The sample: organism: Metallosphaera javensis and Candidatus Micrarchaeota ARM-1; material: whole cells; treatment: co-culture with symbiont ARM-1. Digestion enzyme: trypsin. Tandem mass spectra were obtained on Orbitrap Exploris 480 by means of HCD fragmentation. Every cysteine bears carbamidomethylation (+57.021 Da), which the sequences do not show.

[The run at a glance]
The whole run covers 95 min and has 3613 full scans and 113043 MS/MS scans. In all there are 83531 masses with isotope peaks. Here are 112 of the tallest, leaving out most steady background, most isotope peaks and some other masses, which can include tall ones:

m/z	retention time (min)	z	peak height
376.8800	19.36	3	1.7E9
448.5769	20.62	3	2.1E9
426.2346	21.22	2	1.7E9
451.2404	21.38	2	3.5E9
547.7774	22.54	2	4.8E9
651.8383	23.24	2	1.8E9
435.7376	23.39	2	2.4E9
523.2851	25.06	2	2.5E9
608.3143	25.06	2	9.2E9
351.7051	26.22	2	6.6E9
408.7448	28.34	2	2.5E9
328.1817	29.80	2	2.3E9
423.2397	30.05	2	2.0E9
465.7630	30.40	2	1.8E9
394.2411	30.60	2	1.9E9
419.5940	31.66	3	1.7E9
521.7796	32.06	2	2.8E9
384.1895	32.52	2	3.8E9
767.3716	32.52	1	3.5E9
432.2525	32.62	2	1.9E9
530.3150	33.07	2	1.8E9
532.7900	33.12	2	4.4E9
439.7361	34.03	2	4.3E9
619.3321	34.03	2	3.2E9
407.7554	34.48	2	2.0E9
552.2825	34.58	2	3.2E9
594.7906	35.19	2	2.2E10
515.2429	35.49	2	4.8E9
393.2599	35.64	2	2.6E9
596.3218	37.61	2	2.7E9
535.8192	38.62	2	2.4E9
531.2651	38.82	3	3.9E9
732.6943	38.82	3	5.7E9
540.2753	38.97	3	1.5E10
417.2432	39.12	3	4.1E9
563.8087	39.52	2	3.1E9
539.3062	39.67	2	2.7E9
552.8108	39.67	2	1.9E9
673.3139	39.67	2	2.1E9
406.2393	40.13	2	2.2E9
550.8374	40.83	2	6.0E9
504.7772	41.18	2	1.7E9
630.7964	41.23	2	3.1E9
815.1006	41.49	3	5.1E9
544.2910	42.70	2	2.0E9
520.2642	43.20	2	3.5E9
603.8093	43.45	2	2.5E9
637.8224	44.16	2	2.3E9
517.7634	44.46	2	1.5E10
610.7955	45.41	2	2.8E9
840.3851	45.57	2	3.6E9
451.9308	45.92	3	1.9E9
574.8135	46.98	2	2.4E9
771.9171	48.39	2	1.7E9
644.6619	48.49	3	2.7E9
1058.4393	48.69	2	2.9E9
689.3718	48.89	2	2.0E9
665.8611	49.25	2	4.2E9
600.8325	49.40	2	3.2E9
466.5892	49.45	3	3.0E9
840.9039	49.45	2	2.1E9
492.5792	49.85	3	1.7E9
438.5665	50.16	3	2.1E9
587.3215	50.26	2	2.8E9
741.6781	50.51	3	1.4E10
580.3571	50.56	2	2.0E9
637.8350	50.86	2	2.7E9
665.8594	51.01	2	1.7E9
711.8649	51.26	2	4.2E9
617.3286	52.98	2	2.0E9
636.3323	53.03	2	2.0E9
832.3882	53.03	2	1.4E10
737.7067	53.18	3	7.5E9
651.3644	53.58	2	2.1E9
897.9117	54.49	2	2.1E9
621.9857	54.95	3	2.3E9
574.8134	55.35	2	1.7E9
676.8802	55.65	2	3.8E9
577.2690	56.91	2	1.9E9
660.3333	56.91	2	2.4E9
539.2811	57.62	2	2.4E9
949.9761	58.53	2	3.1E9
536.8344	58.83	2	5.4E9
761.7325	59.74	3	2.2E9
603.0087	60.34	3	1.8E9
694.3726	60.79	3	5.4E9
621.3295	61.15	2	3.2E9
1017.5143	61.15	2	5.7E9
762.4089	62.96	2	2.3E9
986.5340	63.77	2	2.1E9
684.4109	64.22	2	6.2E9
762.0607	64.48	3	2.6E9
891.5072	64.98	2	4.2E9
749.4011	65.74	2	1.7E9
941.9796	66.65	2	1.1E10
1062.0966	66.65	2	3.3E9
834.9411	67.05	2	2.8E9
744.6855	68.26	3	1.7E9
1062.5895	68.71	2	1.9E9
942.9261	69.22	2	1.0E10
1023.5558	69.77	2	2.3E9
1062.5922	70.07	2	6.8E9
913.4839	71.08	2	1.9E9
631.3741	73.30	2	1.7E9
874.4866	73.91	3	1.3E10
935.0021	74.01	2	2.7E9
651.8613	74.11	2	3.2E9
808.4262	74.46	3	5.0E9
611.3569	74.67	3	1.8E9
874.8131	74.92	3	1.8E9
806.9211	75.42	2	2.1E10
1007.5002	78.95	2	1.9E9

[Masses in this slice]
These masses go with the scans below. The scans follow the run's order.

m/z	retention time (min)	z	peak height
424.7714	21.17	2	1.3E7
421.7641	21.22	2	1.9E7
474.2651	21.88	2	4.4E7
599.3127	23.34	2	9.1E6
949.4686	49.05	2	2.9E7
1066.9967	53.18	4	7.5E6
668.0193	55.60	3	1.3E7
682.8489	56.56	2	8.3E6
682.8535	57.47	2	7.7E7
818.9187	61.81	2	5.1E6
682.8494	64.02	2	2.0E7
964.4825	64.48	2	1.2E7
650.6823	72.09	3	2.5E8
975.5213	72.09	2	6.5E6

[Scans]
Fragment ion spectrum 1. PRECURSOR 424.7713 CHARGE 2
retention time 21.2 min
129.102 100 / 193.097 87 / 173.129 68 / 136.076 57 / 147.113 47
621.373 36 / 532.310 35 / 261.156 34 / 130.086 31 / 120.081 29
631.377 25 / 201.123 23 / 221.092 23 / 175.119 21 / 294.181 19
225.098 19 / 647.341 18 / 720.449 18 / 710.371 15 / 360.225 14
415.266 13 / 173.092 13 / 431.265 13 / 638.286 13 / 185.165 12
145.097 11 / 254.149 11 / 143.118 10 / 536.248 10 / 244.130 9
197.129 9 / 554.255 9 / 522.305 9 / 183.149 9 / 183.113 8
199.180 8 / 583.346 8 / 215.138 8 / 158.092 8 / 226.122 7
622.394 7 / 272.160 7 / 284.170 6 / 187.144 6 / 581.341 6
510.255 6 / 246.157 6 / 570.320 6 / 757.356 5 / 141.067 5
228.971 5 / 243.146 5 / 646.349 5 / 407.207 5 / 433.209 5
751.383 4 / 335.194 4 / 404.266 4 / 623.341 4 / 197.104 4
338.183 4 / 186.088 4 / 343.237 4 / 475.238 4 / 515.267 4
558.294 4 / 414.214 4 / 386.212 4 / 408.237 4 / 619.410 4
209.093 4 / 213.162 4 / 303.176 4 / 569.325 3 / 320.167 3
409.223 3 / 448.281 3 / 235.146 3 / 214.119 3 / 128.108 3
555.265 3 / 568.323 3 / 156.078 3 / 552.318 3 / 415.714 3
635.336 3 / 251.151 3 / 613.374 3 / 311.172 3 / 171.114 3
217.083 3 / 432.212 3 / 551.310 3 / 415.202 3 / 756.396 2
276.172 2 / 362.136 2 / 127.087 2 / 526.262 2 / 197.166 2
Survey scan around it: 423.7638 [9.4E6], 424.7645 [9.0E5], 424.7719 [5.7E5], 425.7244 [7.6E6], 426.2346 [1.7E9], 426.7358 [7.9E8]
Leading candidate: KVVLYAR - probable, 90%
Fragment annotation:
136.076 immonium Y
158.092 y1-NH3
175.119 y1
246.157 y2
409.223 y3
522.305 y4
621.373 y5
720.449 y6

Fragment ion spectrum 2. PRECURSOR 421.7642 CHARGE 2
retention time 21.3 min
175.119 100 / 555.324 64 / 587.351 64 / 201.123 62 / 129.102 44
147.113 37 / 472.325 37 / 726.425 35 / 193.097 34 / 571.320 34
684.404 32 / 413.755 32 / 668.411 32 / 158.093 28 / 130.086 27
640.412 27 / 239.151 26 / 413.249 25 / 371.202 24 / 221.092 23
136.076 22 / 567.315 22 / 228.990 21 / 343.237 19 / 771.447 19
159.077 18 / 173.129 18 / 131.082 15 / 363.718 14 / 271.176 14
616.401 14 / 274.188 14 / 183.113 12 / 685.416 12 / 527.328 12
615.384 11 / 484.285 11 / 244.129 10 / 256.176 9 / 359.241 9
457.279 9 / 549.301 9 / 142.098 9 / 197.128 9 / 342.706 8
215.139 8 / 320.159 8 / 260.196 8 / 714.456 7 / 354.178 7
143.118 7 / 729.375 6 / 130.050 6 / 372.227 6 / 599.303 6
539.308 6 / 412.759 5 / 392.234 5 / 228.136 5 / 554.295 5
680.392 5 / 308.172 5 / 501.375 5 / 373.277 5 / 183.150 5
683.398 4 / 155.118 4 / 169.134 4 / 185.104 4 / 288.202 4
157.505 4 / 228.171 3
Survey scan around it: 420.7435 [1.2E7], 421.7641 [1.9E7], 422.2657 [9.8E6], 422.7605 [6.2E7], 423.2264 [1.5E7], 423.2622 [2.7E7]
Leading candidate: VRDLAIR - confident, 99%
Fragment annotation:
158.093 y1-NH3
175.119 y1
239.151 b2-NH3
256.176 b2
271.176 y2-NH3
288.202 y2
354.178 b3-NH3
359.241 y3
363.718 y6-NH3(2+)
371.202 b3
372.227 y6(2+)
412.759 precursor-H2O(2+)
413.249 precursor-NH3(2+)
472.325 y4
484.285 b4
527.328 a5
555.324 b5
587.351 y5
640.412 a6
668.411 b6
726.425 y6-NH3

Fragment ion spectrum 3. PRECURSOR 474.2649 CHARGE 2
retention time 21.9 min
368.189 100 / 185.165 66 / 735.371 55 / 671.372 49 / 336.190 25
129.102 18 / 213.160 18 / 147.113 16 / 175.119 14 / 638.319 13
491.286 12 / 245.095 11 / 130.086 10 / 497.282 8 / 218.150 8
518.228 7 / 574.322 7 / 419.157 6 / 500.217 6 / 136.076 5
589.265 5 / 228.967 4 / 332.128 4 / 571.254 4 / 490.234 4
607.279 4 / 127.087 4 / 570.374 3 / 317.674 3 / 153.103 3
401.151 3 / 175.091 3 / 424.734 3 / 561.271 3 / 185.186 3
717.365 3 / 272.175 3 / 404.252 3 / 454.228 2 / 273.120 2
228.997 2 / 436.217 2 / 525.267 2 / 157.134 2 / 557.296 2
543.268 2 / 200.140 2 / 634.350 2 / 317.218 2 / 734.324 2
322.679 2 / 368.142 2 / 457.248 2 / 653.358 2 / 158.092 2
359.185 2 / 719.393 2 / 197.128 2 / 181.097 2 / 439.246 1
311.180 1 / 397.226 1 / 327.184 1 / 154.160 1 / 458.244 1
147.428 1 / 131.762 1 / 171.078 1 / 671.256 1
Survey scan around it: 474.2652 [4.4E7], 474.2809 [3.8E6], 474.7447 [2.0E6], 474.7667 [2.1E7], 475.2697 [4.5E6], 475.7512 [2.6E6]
Leading candidate: VLPM(ox)SSVAK - confident, 99%
Fragment annotation:
129.102 y1-H2O
130.086 y1-NH3
147.113 y1
185.165 a2
200.140 y2-H2O
213.160 b2
218.150 y2
245.095 PM(ox) internal
317.218 y3
332.128 PM(ox)S internal
336.190 y7-CH4SO(2+)
359.185 y7-H2O(2+)
368.189 y7(2+)
404.252 y4
419.157 PM(ox)SS internal
424.734 y8(2+)
457.248 b4
491.286 y5
518.228 PM(ox)SSV internal
574.322 y6-CH4SO
589.265 PM(ox)SSVA internal
638.319 y6
671.372 y7-CH4SO
717.365 y7-H2O
735.371 y7

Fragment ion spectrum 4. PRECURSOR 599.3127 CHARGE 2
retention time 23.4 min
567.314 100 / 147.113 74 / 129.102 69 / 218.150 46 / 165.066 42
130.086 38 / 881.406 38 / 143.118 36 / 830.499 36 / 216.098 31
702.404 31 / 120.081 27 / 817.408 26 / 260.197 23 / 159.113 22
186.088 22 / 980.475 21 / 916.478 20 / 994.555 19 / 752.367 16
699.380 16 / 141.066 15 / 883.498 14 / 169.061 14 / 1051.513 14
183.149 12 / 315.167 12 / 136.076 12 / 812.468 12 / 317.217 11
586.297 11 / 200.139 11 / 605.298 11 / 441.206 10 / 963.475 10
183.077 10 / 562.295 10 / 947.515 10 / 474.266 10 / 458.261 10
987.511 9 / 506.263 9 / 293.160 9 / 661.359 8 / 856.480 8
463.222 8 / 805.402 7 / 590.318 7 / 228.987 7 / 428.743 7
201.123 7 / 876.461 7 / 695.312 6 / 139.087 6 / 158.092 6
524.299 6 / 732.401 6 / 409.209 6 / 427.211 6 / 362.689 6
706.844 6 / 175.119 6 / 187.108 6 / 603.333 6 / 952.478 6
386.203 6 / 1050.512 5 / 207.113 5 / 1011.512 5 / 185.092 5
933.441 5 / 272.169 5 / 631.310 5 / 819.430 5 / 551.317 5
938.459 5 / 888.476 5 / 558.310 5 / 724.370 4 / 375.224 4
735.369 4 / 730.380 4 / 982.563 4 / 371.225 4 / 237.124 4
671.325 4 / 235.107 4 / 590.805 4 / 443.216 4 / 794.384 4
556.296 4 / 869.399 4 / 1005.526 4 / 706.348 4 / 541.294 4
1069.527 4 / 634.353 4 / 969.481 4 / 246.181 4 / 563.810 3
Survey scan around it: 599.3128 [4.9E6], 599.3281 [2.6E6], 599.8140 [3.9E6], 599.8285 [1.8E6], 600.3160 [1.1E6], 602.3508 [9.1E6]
Leading candidate: SVK(me)EM(ox)FEVAK - likely, 80% or SVKE(me)M(ox)FEVAK - unlikely, 5%
Localization is not certain.
Fragment annotation, taking the likeliest candidate:
120.081 immonium F
129.102 y1-H2O
130.086 y1-NH3
147.113 y1
159.113 a2
187.108 b2
200.139 y2-H2O
201.123 y2-NH3
218.150 y2
317.217 y3
441.206 b7(2+)
458.261 b4
474.266 y8-CH4SO(2+)
506.263 y8(2+)
541.294 b5-CH4SO
567.314 precursor-CH4SO(2+)
590.805 precursor-NH3(2+)
605.298 b5
724.370 a6
752.367 b6
817.408 b7-CH4SO
869.399 y7
881.406 b7
916.478 b8-CH4SO
947.515 y8-CH4SO
952.478 a8
980.475 b8
987.511 b9-CH4SO
1011.512 y8
1051.513 b9

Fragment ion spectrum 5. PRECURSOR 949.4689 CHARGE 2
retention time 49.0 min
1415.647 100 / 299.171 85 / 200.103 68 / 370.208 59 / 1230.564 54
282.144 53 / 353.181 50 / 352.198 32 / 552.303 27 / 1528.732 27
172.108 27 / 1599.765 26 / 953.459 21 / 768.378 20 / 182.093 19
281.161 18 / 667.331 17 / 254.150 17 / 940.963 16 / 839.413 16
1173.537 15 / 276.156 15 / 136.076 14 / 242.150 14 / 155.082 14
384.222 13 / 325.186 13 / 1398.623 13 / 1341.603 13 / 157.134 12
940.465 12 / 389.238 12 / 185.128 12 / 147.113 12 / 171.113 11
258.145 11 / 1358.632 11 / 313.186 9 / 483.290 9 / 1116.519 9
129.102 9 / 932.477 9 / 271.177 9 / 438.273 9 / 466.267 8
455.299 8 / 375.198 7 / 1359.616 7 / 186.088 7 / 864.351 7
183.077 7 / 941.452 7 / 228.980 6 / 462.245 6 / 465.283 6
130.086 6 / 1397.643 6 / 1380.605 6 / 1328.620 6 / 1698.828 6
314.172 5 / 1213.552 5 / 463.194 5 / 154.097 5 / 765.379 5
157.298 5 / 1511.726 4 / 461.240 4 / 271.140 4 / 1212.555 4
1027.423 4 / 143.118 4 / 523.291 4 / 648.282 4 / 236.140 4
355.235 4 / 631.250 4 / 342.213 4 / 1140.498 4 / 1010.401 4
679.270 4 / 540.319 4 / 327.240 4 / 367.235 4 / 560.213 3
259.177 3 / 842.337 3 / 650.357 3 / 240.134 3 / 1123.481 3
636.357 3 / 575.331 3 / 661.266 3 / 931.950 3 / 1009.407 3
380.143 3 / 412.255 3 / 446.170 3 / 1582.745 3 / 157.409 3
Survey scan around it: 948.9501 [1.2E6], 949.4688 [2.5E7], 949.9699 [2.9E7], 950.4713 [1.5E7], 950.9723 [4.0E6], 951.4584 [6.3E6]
Leading candidate: QAVAIGQGGYNATDYLEK - confident, 99%
Fragment annotation:
129.102 y1-H2O
130.086 y1-NH3
136.076 immonium Y
143.118 AV-CO internal
147.113 y1
157.134 AI-CO internal
171.113 AV internal
172.108 a2
182.093 b2-H2O
183.077 b2-NH3
185.128 AI internal
186.088 GQ internal
200.103 b2
242.150 AVA internal
258.145 y2-H2O
271.177 a3
276.156 y2
281.161 b3-H2O
282.144 b3-NH3
299.171 b3
342.213 a4
352.198 b4-H2O
353.181 b4-NH3
355.235 AVAI internal
370.208 b4
380.143 TDY internal
389.238 y3
455.299 a5
465.283 b5-H2O
466.267 b5-NH3
483.290 b5
523.291 b6-NH3
540.319 b6
552.303 y4
650.357 b7-H2O
667.331 y5
768.378 y6
839.413 y7
940.465 precursor-H2O(2+)
940.963 precursor-NH3(2+)
953.459 y8
1116.519 y9
1173.537 y10
1212.555 y11-H2O
1213.552 y11-H2O M+1
1230.564 y11
1328.620 b14-H2O
1341.603 y12-NH3
1358.632 y12
1397.643 y13-H2O
1398.623 y13-NH3
1415.647 y13
1528.732 y14
1582.745 y15-NH3
1599.765 y15
1698.828 y16

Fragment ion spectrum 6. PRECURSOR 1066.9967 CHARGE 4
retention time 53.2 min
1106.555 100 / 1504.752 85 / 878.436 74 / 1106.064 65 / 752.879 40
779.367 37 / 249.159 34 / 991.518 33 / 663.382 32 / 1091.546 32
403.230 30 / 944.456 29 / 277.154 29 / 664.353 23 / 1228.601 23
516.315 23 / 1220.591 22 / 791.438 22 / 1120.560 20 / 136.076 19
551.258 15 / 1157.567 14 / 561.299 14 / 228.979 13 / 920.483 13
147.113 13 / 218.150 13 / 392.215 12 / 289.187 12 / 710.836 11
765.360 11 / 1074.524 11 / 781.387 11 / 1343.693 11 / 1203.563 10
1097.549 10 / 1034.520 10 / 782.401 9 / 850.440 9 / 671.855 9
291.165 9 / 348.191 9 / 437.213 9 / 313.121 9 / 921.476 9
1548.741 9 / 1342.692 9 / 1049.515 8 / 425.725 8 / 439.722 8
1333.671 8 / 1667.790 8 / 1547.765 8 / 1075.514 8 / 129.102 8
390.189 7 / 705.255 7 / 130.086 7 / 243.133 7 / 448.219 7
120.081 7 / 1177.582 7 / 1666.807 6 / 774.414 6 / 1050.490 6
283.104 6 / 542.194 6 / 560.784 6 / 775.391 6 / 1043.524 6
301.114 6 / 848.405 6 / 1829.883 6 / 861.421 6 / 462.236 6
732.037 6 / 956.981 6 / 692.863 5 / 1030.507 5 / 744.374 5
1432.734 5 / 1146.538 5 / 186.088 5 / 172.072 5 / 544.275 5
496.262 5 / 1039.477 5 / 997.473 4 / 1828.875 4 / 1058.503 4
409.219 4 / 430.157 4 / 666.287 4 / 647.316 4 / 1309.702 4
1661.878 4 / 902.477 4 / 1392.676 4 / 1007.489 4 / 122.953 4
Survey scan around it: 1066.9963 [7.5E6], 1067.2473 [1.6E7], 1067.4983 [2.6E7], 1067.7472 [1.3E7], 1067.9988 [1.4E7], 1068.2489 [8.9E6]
Leading candidate: unidentified

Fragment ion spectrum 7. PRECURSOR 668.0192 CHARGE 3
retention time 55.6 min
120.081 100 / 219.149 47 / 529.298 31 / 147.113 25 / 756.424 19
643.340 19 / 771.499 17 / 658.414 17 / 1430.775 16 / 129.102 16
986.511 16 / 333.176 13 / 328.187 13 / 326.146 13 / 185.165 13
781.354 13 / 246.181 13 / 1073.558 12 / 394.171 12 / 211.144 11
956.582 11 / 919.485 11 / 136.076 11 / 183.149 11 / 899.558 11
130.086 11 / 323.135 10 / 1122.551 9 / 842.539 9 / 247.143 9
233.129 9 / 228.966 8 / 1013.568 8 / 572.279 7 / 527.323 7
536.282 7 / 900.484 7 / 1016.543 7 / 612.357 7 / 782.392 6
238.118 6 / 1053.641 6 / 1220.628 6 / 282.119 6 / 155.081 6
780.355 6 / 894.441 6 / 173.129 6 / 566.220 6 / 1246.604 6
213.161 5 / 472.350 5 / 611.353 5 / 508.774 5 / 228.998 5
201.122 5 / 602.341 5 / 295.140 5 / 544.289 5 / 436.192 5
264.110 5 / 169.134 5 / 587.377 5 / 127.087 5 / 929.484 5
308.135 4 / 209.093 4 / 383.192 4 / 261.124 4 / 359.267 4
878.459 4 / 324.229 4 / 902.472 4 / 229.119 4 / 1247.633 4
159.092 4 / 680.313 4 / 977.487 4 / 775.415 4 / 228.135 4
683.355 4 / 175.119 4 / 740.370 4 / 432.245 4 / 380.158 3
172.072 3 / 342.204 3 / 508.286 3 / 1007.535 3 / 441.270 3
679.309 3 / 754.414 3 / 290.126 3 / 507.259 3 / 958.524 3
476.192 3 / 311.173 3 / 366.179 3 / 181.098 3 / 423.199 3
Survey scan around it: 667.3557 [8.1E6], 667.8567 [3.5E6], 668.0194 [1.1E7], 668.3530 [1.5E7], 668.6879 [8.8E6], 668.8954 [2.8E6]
Leading candidate: FVSTHPLFGPYLNPVGEK - confident, 99%
Fragment annotation:
120.081 immonium F
127.087 GP-CO internal
129.102 y1-H2O
130.086 y1-NH3
136.076 immonium Y
147.113 y1
155.081 GP internal
183.149 PL-CO internal
211.144 PL internal
219.149 a2
228.135 LN internal
233.129 PY-CO internal
247.143 b2
261.124 PY internal
308.135 STH-H2O internal
311.173 NPV internal
326.146 STH internal
333.176 y3
383.192 PVGE internal
423.199 STHP internal
432.245 y4
508.774 y9(2+)
529.298 y5
544.289 a5
572.279 b5
643.340 y6
756.424 y7
775.415 y14-H2O(2+)
878.459 y16(2+)
902.472 y8-NH3
919.485 y8
929.484 b8
986.511 b9
1016.543 y9
1073.558 y10
1220.628 y11
1430.775 y13

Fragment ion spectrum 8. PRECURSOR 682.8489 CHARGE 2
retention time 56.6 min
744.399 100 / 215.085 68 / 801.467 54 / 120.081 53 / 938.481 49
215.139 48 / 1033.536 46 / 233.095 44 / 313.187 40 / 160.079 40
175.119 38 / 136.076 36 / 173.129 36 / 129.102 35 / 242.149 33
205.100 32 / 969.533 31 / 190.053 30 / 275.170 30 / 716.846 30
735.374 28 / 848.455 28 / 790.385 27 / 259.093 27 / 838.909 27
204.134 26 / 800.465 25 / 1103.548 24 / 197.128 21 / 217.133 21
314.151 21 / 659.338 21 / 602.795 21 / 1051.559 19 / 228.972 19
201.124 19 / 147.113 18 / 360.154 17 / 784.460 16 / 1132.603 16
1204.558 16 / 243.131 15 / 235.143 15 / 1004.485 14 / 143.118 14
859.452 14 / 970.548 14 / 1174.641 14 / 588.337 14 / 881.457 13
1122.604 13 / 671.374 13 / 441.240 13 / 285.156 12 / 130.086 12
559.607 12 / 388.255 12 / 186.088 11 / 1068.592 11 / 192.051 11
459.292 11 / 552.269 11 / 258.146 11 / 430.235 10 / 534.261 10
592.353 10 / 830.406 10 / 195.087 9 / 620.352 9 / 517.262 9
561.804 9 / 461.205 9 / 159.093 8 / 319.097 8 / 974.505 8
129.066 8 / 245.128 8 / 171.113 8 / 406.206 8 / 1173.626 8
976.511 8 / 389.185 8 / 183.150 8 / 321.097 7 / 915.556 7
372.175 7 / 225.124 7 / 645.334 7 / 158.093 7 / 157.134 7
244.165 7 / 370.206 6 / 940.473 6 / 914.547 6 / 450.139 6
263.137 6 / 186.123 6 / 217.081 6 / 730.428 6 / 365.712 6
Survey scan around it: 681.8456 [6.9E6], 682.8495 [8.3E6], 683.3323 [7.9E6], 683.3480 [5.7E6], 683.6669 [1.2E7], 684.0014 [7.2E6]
Leading candidate: MTVGQIM(ox)EAIAGK - confident, 99%
Fragment annotation:
129.102 y1-H2O
130.086 y1-NH3
147.113 y1
186.123 y2-H2O
204.134 y2
205.100 a2
215.085 b2-H2O
233.095 b2
242.149 IAG internal
258.146 y3-NH3
275.170 y3
285.156 VGQ internal
313.187 AIAG internal
314.151 b3-H2O
388.255 y4
389.185 b4
459.292 y5
461.205 IM(ox)EA internal
588.337 y6
671.374 y7-CH4SO
735.374 y7
784.460 y8-CH4SO
848.455 y8
969.533 y10-CH4SO
976.511 y9
1033.536 y10
1132.603 y11

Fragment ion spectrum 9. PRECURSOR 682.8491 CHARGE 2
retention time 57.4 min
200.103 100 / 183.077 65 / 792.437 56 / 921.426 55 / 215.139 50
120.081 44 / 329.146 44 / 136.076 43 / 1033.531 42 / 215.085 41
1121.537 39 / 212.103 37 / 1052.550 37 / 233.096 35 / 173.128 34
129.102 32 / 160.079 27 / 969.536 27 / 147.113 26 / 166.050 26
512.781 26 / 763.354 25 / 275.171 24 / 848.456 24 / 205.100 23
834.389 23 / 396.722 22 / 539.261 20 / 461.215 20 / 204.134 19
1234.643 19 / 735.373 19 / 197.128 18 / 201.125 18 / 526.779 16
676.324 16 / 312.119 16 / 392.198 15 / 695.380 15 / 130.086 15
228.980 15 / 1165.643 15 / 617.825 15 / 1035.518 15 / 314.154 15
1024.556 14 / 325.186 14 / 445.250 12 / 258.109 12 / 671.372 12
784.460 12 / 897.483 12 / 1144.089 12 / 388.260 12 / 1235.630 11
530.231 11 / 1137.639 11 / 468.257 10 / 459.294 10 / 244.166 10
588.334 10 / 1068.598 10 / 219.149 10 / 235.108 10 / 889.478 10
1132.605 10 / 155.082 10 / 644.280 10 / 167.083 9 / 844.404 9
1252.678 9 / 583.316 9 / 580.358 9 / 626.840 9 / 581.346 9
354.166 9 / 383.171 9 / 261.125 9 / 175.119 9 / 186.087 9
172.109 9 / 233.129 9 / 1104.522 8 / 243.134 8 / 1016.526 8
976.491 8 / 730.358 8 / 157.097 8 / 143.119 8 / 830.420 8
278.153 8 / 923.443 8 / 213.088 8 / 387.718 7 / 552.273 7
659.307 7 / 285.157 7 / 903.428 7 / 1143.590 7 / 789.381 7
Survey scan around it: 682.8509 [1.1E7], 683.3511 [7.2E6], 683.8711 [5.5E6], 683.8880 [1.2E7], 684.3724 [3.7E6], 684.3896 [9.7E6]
The same precursor as scan 8. Recurring here: scan 8's y3, y4, y5, y6, y7, y8, y10 and y11.
Leading candidate: MTVGQIM(ox)EAIAGK - confident, 99%
Fragment annotation:
129.102 y1-H2O
130.086 y1-NH3
147.113 y1
204.134 y2
205.100 a2
215.085 b2-H2O
233.096 b2
275.171 y3
314.154 b3-H2O
388.260 y4
459.294 y5
588.334 y6
671.372 y7-CH4SO
735.373 y7
784.460 y8-CH4SO
848.456 y8
969.536 y10-CH4SO
1033.531 y10
1132.605 y11

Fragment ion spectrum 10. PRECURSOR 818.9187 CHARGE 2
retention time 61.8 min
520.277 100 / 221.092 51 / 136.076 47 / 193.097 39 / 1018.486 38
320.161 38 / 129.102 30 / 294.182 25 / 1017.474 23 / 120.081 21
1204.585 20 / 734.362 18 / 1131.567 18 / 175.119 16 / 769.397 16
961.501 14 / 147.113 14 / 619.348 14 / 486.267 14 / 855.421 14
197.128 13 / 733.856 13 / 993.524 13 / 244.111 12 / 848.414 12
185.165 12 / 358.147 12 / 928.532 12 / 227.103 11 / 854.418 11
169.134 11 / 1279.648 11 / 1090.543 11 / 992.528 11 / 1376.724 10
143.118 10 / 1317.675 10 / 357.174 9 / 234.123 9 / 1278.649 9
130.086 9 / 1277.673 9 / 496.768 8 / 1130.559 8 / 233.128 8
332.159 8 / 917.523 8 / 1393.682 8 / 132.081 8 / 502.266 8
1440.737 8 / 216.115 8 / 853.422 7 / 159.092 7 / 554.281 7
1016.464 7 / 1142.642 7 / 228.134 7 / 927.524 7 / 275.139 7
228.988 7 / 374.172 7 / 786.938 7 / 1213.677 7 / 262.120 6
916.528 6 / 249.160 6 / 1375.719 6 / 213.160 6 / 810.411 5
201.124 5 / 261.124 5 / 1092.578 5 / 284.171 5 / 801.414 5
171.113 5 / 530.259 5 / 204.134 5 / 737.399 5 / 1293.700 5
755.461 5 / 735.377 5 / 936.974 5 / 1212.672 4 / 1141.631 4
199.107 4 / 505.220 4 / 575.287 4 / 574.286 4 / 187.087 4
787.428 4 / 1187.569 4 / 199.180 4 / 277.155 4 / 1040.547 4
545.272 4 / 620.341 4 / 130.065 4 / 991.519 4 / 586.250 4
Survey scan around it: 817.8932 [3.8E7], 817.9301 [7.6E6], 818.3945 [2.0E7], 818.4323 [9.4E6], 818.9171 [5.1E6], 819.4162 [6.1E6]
Leading candidate: GYVINELNDVPEFK - probable, 90%
Fragment annotation:
120.081 immonium F
129.102 y1-H2O
130.086 y1-NH3
136.076 immonium Y
147.113 y1
169.134 VP-CO internal
185.165 VI-CO internal
193.097 a2
197.128 VP internal
199.107 PE-CO internal
213.160 VI internal
221.092 b2
227.103 PE internal
228.134 IN internal
277.155 y2-NH3
294.182 y2
320.161 b3
374.172 PEF internal
502.266 y4-H2O
520.277 y4
530.259 b5-NH3
619.348 y5
848.414 y7
961.501 y8
1018.486 b9
1090.543 y9
1187.569 y10-NH3
1204.585 y10
1317.675 y11

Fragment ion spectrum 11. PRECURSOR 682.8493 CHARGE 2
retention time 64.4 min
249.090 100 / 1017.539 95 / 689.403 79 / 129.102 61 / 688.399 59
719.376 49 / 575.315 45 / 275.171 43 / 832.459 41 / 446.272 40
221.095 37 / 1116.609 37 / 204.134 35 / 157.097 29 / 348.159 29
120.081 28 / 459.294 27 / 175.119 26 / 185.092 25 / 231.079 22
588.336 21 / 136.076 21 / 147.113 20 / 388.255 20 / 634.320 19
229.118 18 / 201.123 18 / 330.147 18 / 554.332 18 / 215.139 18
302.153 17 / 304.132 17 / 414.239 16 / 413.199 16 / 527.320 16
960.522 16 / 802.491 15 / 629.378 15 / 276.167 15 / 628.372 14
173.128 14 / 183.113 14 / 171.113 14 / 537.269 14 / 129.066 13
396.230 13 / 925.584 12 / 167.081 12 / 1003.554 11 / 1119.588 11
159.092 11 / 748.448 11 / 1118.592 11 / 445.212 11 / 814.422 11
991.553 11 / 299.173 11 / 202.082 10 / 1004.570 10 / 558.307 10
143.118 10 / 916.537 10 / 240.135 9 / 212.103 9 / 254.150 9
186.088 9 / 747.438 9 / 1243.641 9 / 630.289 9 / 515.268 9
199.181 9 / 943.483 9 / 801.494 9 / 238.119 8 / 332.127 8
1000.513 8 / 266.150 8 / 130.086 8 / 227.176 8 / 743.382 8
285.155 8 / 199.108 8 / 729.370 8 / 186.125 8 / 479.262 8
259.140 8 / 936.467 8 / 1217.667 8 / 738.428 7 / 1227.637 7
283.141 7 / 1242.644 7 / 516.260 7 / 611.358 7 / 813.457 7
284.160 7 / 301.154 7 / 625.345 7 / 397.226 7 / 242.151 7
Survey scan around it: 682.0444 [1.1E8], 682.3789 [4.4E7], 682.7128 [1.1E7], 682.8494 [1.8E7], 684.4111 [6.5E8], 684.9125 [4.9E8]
Same precursor as scan 9, but 7 min later. A modification may sit on another residue here, which would move the fragments between the two sites. Recurring here: that scan's y1, y2, y3, y4, y5 and y6.
Leading candidate: M(ox)TVGQIMEAIAGK - confident, 99%
Fragment annotation:
129.102 y1-H2O
130.086 y1-NH3
147.113 y1
185.092 b2-CH4SO
186.125 y2-H2O
204.134 y2
221.095 a2
231.079 b2-H2O
242.151 IAG internal
249.090 b2
275.171 y3
284.160 b3-CH4SO
285.155 VGQ internal
299.173 GQI internal
330.147 b3-H2O
332.127 MEA internal
348.159 b3
388.255 y4
445.212 IMEA internal
459.294 y5
588.336 y6
719.376 y7
832.459 y8
943.483 y9-NH3
960.522 y9
1000.513 y10-NH3
1017.539 y10
1116.609 y11
1217.667 y12

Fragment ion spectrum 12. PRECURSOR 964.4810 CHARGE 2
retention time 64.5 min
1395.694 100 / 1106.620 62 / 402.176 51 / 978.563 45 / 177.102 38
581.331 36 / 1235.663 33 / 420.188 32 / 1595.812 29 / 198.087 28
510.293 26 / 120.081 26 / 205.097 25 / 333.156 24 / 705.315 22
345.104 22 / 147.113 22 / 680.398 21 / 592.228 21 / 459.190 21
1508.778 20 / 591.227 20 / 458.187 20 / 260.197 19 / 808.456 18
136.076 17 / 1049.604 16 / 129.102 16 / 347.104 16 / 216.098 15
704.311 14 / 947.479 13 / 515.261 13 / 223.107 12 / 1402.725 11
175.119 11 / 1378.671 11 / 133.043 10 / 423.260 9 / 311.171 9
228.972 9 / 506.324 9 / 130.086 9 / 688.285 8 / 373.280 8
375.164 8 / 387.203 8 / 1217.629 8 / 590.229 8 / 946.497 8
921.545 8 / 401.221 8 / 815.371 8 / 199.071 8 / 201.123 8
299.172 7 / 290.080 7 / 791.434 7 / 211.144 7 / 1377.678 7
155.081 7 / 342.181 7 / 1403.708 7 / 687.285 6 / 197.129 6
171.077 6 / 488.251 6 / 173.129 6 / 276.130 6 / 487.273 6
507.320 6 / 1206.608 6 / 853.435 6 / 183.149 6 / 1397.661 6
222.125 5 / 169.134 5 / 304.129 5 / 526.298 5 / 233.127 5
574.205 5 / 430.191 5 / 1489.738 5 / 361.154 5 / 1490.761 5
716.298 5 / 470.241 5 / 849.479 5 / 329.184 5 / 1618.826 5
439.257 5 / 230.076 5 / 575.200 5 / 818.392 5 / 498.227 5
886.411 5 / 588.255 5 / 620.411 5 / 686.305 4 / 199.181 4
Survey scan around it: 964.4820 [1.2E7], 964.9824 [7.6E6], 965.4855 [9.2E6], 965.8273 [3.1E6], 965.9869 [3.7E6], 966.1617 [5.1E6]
Leading candidate: GFQSICEGAGLQVASYLK - confident, 99%
Fragment annotation:
120.081 immonium F
129.102 y1-H2O
130.086 y1-NH3
133.043 immonium C(cam)
136.076 immonium Y
147.113 y1
173.129 SI-CO internal
177.102 a2
198.087 QS-H2O internal
201.123 SI internal
205.097 b2
216.098 QS internal
260.197 y2
290.080 CE internal
299.172 GLQ internal
311.171 QSI-H2O internal
329.184 QSI internal
333.156 b3
347.104 CEG internal
361.154 SIC internal
402.176 b4-H2O
420.188 b4
423.260 y3
510.293 y4
515.261 b5-H2O
581.331 y5
680.398 y6
791.434 y7-NH3
808.456 y7
853.435 y16-H2O(2+)
921.545 y8
978.563 y9
1049.604 y10
1106.620 y11
1235.663 y12
1377.678 y13-H2O
1378.671 y13-NH3
1395.694 y13
1490.761 y14-H2O
1508.778 y14
1595.812 y15

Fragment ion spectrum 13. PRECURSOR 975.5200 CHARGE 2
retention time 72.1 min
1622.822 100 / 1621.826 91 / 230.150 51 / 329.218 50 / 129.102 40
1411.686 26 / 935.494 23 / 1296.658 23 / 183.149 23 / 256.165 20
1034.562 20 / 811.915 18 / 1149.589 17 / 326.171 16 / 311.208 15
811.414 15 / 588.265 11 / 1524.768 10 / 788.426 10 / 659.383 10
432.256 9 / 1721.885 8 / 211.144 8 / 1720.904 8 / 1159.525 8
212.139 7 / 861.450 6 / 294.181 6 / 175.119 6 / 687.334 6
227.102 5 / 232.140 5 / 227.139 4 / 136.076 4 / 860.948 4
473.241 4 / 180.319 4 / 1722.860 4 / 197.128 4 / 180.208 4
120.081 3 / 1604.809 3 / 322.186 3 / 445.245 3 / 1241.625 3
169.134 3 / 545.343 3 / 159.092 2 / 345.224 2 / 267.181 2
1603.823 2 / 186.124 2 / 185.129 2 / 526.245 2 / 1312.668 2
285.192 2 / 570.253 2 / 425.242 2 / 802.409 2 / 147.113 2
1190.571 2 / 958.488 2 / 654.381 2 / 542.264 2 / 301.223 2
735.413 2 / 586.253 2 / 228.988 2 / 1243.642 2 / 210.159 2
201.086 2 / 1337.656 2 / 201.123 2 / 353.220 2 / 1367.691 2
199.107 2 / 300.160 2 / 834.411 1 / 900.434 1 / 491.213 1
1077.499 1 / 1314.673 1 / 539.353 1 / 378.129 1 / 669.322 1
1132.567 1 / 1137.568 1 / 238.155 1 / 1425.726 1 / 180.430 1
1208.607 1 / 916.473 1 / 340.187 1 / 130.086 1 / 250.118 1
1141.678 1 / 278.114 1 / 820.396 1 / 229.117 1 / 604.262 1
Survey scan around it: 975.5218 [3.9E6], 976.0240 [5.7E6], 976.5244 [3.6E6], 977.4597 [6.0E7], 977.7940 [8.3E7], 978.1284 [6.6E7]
Leading candidate: TKVPLDFDVFENISLGR - confident, 99%
Fragment annotation:
120.081 immonium F
169.134 VP-CO internal
175.119 y1
183.149 PL-CO internal
197.128 VP internal
201.123 IS internal
211.144 PL internal
212.139 b2-H2O
229.117 LD internal
230.150 b2
232.140 y2
301.223 a3
311.208 b3-H2O
326.171 PLD internal
329.218 b3
345.224 y3
378.129 DFD internal
425.242 VPLD internal
432.256 y4
473.241 PLDF internal
491.213 LDFD internal
539.353 b5
545.343 y5
588.265 PLDFD internal
654.381 b6
659.383 y6
687.334 PLDFDV internal
788.426 y7
802.409 y14-H2O(2+)
811.414 y14(2+)
811.915 y14(2+) M+1
860.948 y15(2+)
861.450 y15(2+) M+1
916.473 b8
935.494 y8
1034.562 y9
1132.567 y10-NH3
1149.589 y10
1296.658 y11
1411.686 y12
1524.768 y13
1603.823 y14-H2O
1604.809 y14-NH3
1621.826 y14
1622.822 y14 M+1
1720.904 y15

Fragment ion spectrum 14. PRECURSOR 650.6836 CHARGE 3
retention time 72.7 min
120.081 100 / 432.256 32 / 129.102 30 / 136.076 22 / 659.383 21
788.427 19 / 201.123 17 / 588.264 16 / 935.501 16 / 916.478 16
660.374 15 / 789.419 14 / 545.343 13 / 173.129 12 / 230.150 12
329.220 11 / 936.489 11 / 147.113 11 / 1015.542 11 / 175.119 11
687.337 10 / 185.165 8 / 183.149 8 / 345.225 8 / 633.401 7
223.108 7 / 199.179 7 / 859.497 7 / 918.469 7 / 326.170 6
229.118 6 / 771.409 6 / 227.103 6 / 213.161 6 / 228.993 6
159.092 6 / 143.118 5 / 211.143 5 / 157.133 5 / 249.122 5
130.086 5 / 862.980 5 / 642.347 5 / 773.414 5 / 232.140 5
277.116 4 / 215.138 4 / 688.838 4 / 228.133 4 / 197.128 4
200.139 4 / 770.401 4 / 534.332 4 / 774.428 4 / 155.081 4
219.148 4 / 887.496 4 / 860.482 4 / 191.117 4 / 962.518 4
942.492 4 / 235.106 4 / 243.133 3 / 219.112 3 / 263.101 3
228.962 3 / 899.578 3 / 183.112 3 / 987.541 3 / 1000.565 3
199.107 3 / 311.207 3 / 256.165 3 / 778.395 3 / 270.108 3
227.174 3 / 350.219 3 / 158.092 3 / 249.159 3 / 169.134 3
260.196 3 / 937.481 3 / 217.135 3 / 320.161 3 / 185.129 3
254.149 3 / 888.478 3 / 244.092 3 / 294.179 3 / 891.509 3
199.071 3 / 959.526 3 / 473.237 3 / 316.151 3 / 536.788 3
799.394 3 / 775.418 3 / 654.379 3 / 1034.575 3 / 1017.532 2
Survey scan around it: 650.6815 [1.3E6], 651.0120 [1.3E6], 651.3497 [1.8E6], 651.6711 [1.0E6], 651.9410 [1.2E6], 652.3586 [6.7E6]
The same neutral mass as scan 13, in a different charge state. Shared peaks include that scan's y2, y3, y4, y5, y6, y7, y8 and y9.
Leading candidate: TKVPLDFDVFENISLGR - confident, 99%
Fragment annotation:
120.081 immonium F
158.092 y1-NH3
169.134 VP-CO internal
173.129 IS-CO internal
175.119 y1
183.112 IS-H2O internal
183.149 PL-CO internal
197.128 VP internal
200.139 NI-CO internal
201.123 IS internal
211.143 PL internal
228.133 NI internal
229.118 LD internal
230.150 b2
232.140 y2
235.106 DF-CO internal
244.092 EN internal
249.122 FE-CO internal
263.101 DF internal
277.116 FE internal
311.207 b3-H2O
326.170 PLD internal
329.220 b3
345.225 y3
432.256 y4
473.237 PLDF internal
545.343 y5
588.264 PLDFD internal
642.347 y6-NH3
654.379 b6
659.383 y6
687.337 PLDFDV internal
770.401 y7-H2O
771.409 y7-NH3
788.427 y7
888.478 b16(2+)
916.478 b8
918.469 y8-NH3
935.501 y8
1015.542 b9
1017.532 y9-NH3
1034.575 y9

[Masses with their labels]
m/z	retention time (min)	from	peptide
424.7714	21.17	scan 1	KVVLYAR
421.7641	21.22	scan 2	VRDLAIR
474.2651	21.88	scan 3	VLPM(ox)SSVAK
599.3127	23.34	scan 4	SVK(me)EM(ox)FEVAK (site uncertain)
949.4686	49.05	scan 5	QAVAIGQGGYNATDYLEK
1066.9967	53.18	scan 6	not assigned
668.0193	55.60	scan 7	FVSTHPLFGPYLNPVGEK
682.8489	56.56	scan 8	MTVGQIM(ox)EAIAGK
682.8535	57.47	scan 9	MTVGQIM(ox)EAIAGK
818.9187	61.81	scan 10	GYVINELNDVPEFK
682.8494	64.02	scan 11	M(ox)TVGQIMEAIAGK
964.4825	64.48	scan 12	GFQSICEGAGLQVASYLK
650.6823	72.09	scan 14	TKVPLDFDVFENISLGR
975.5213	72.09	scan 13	TKVPLDFDVFENISLGR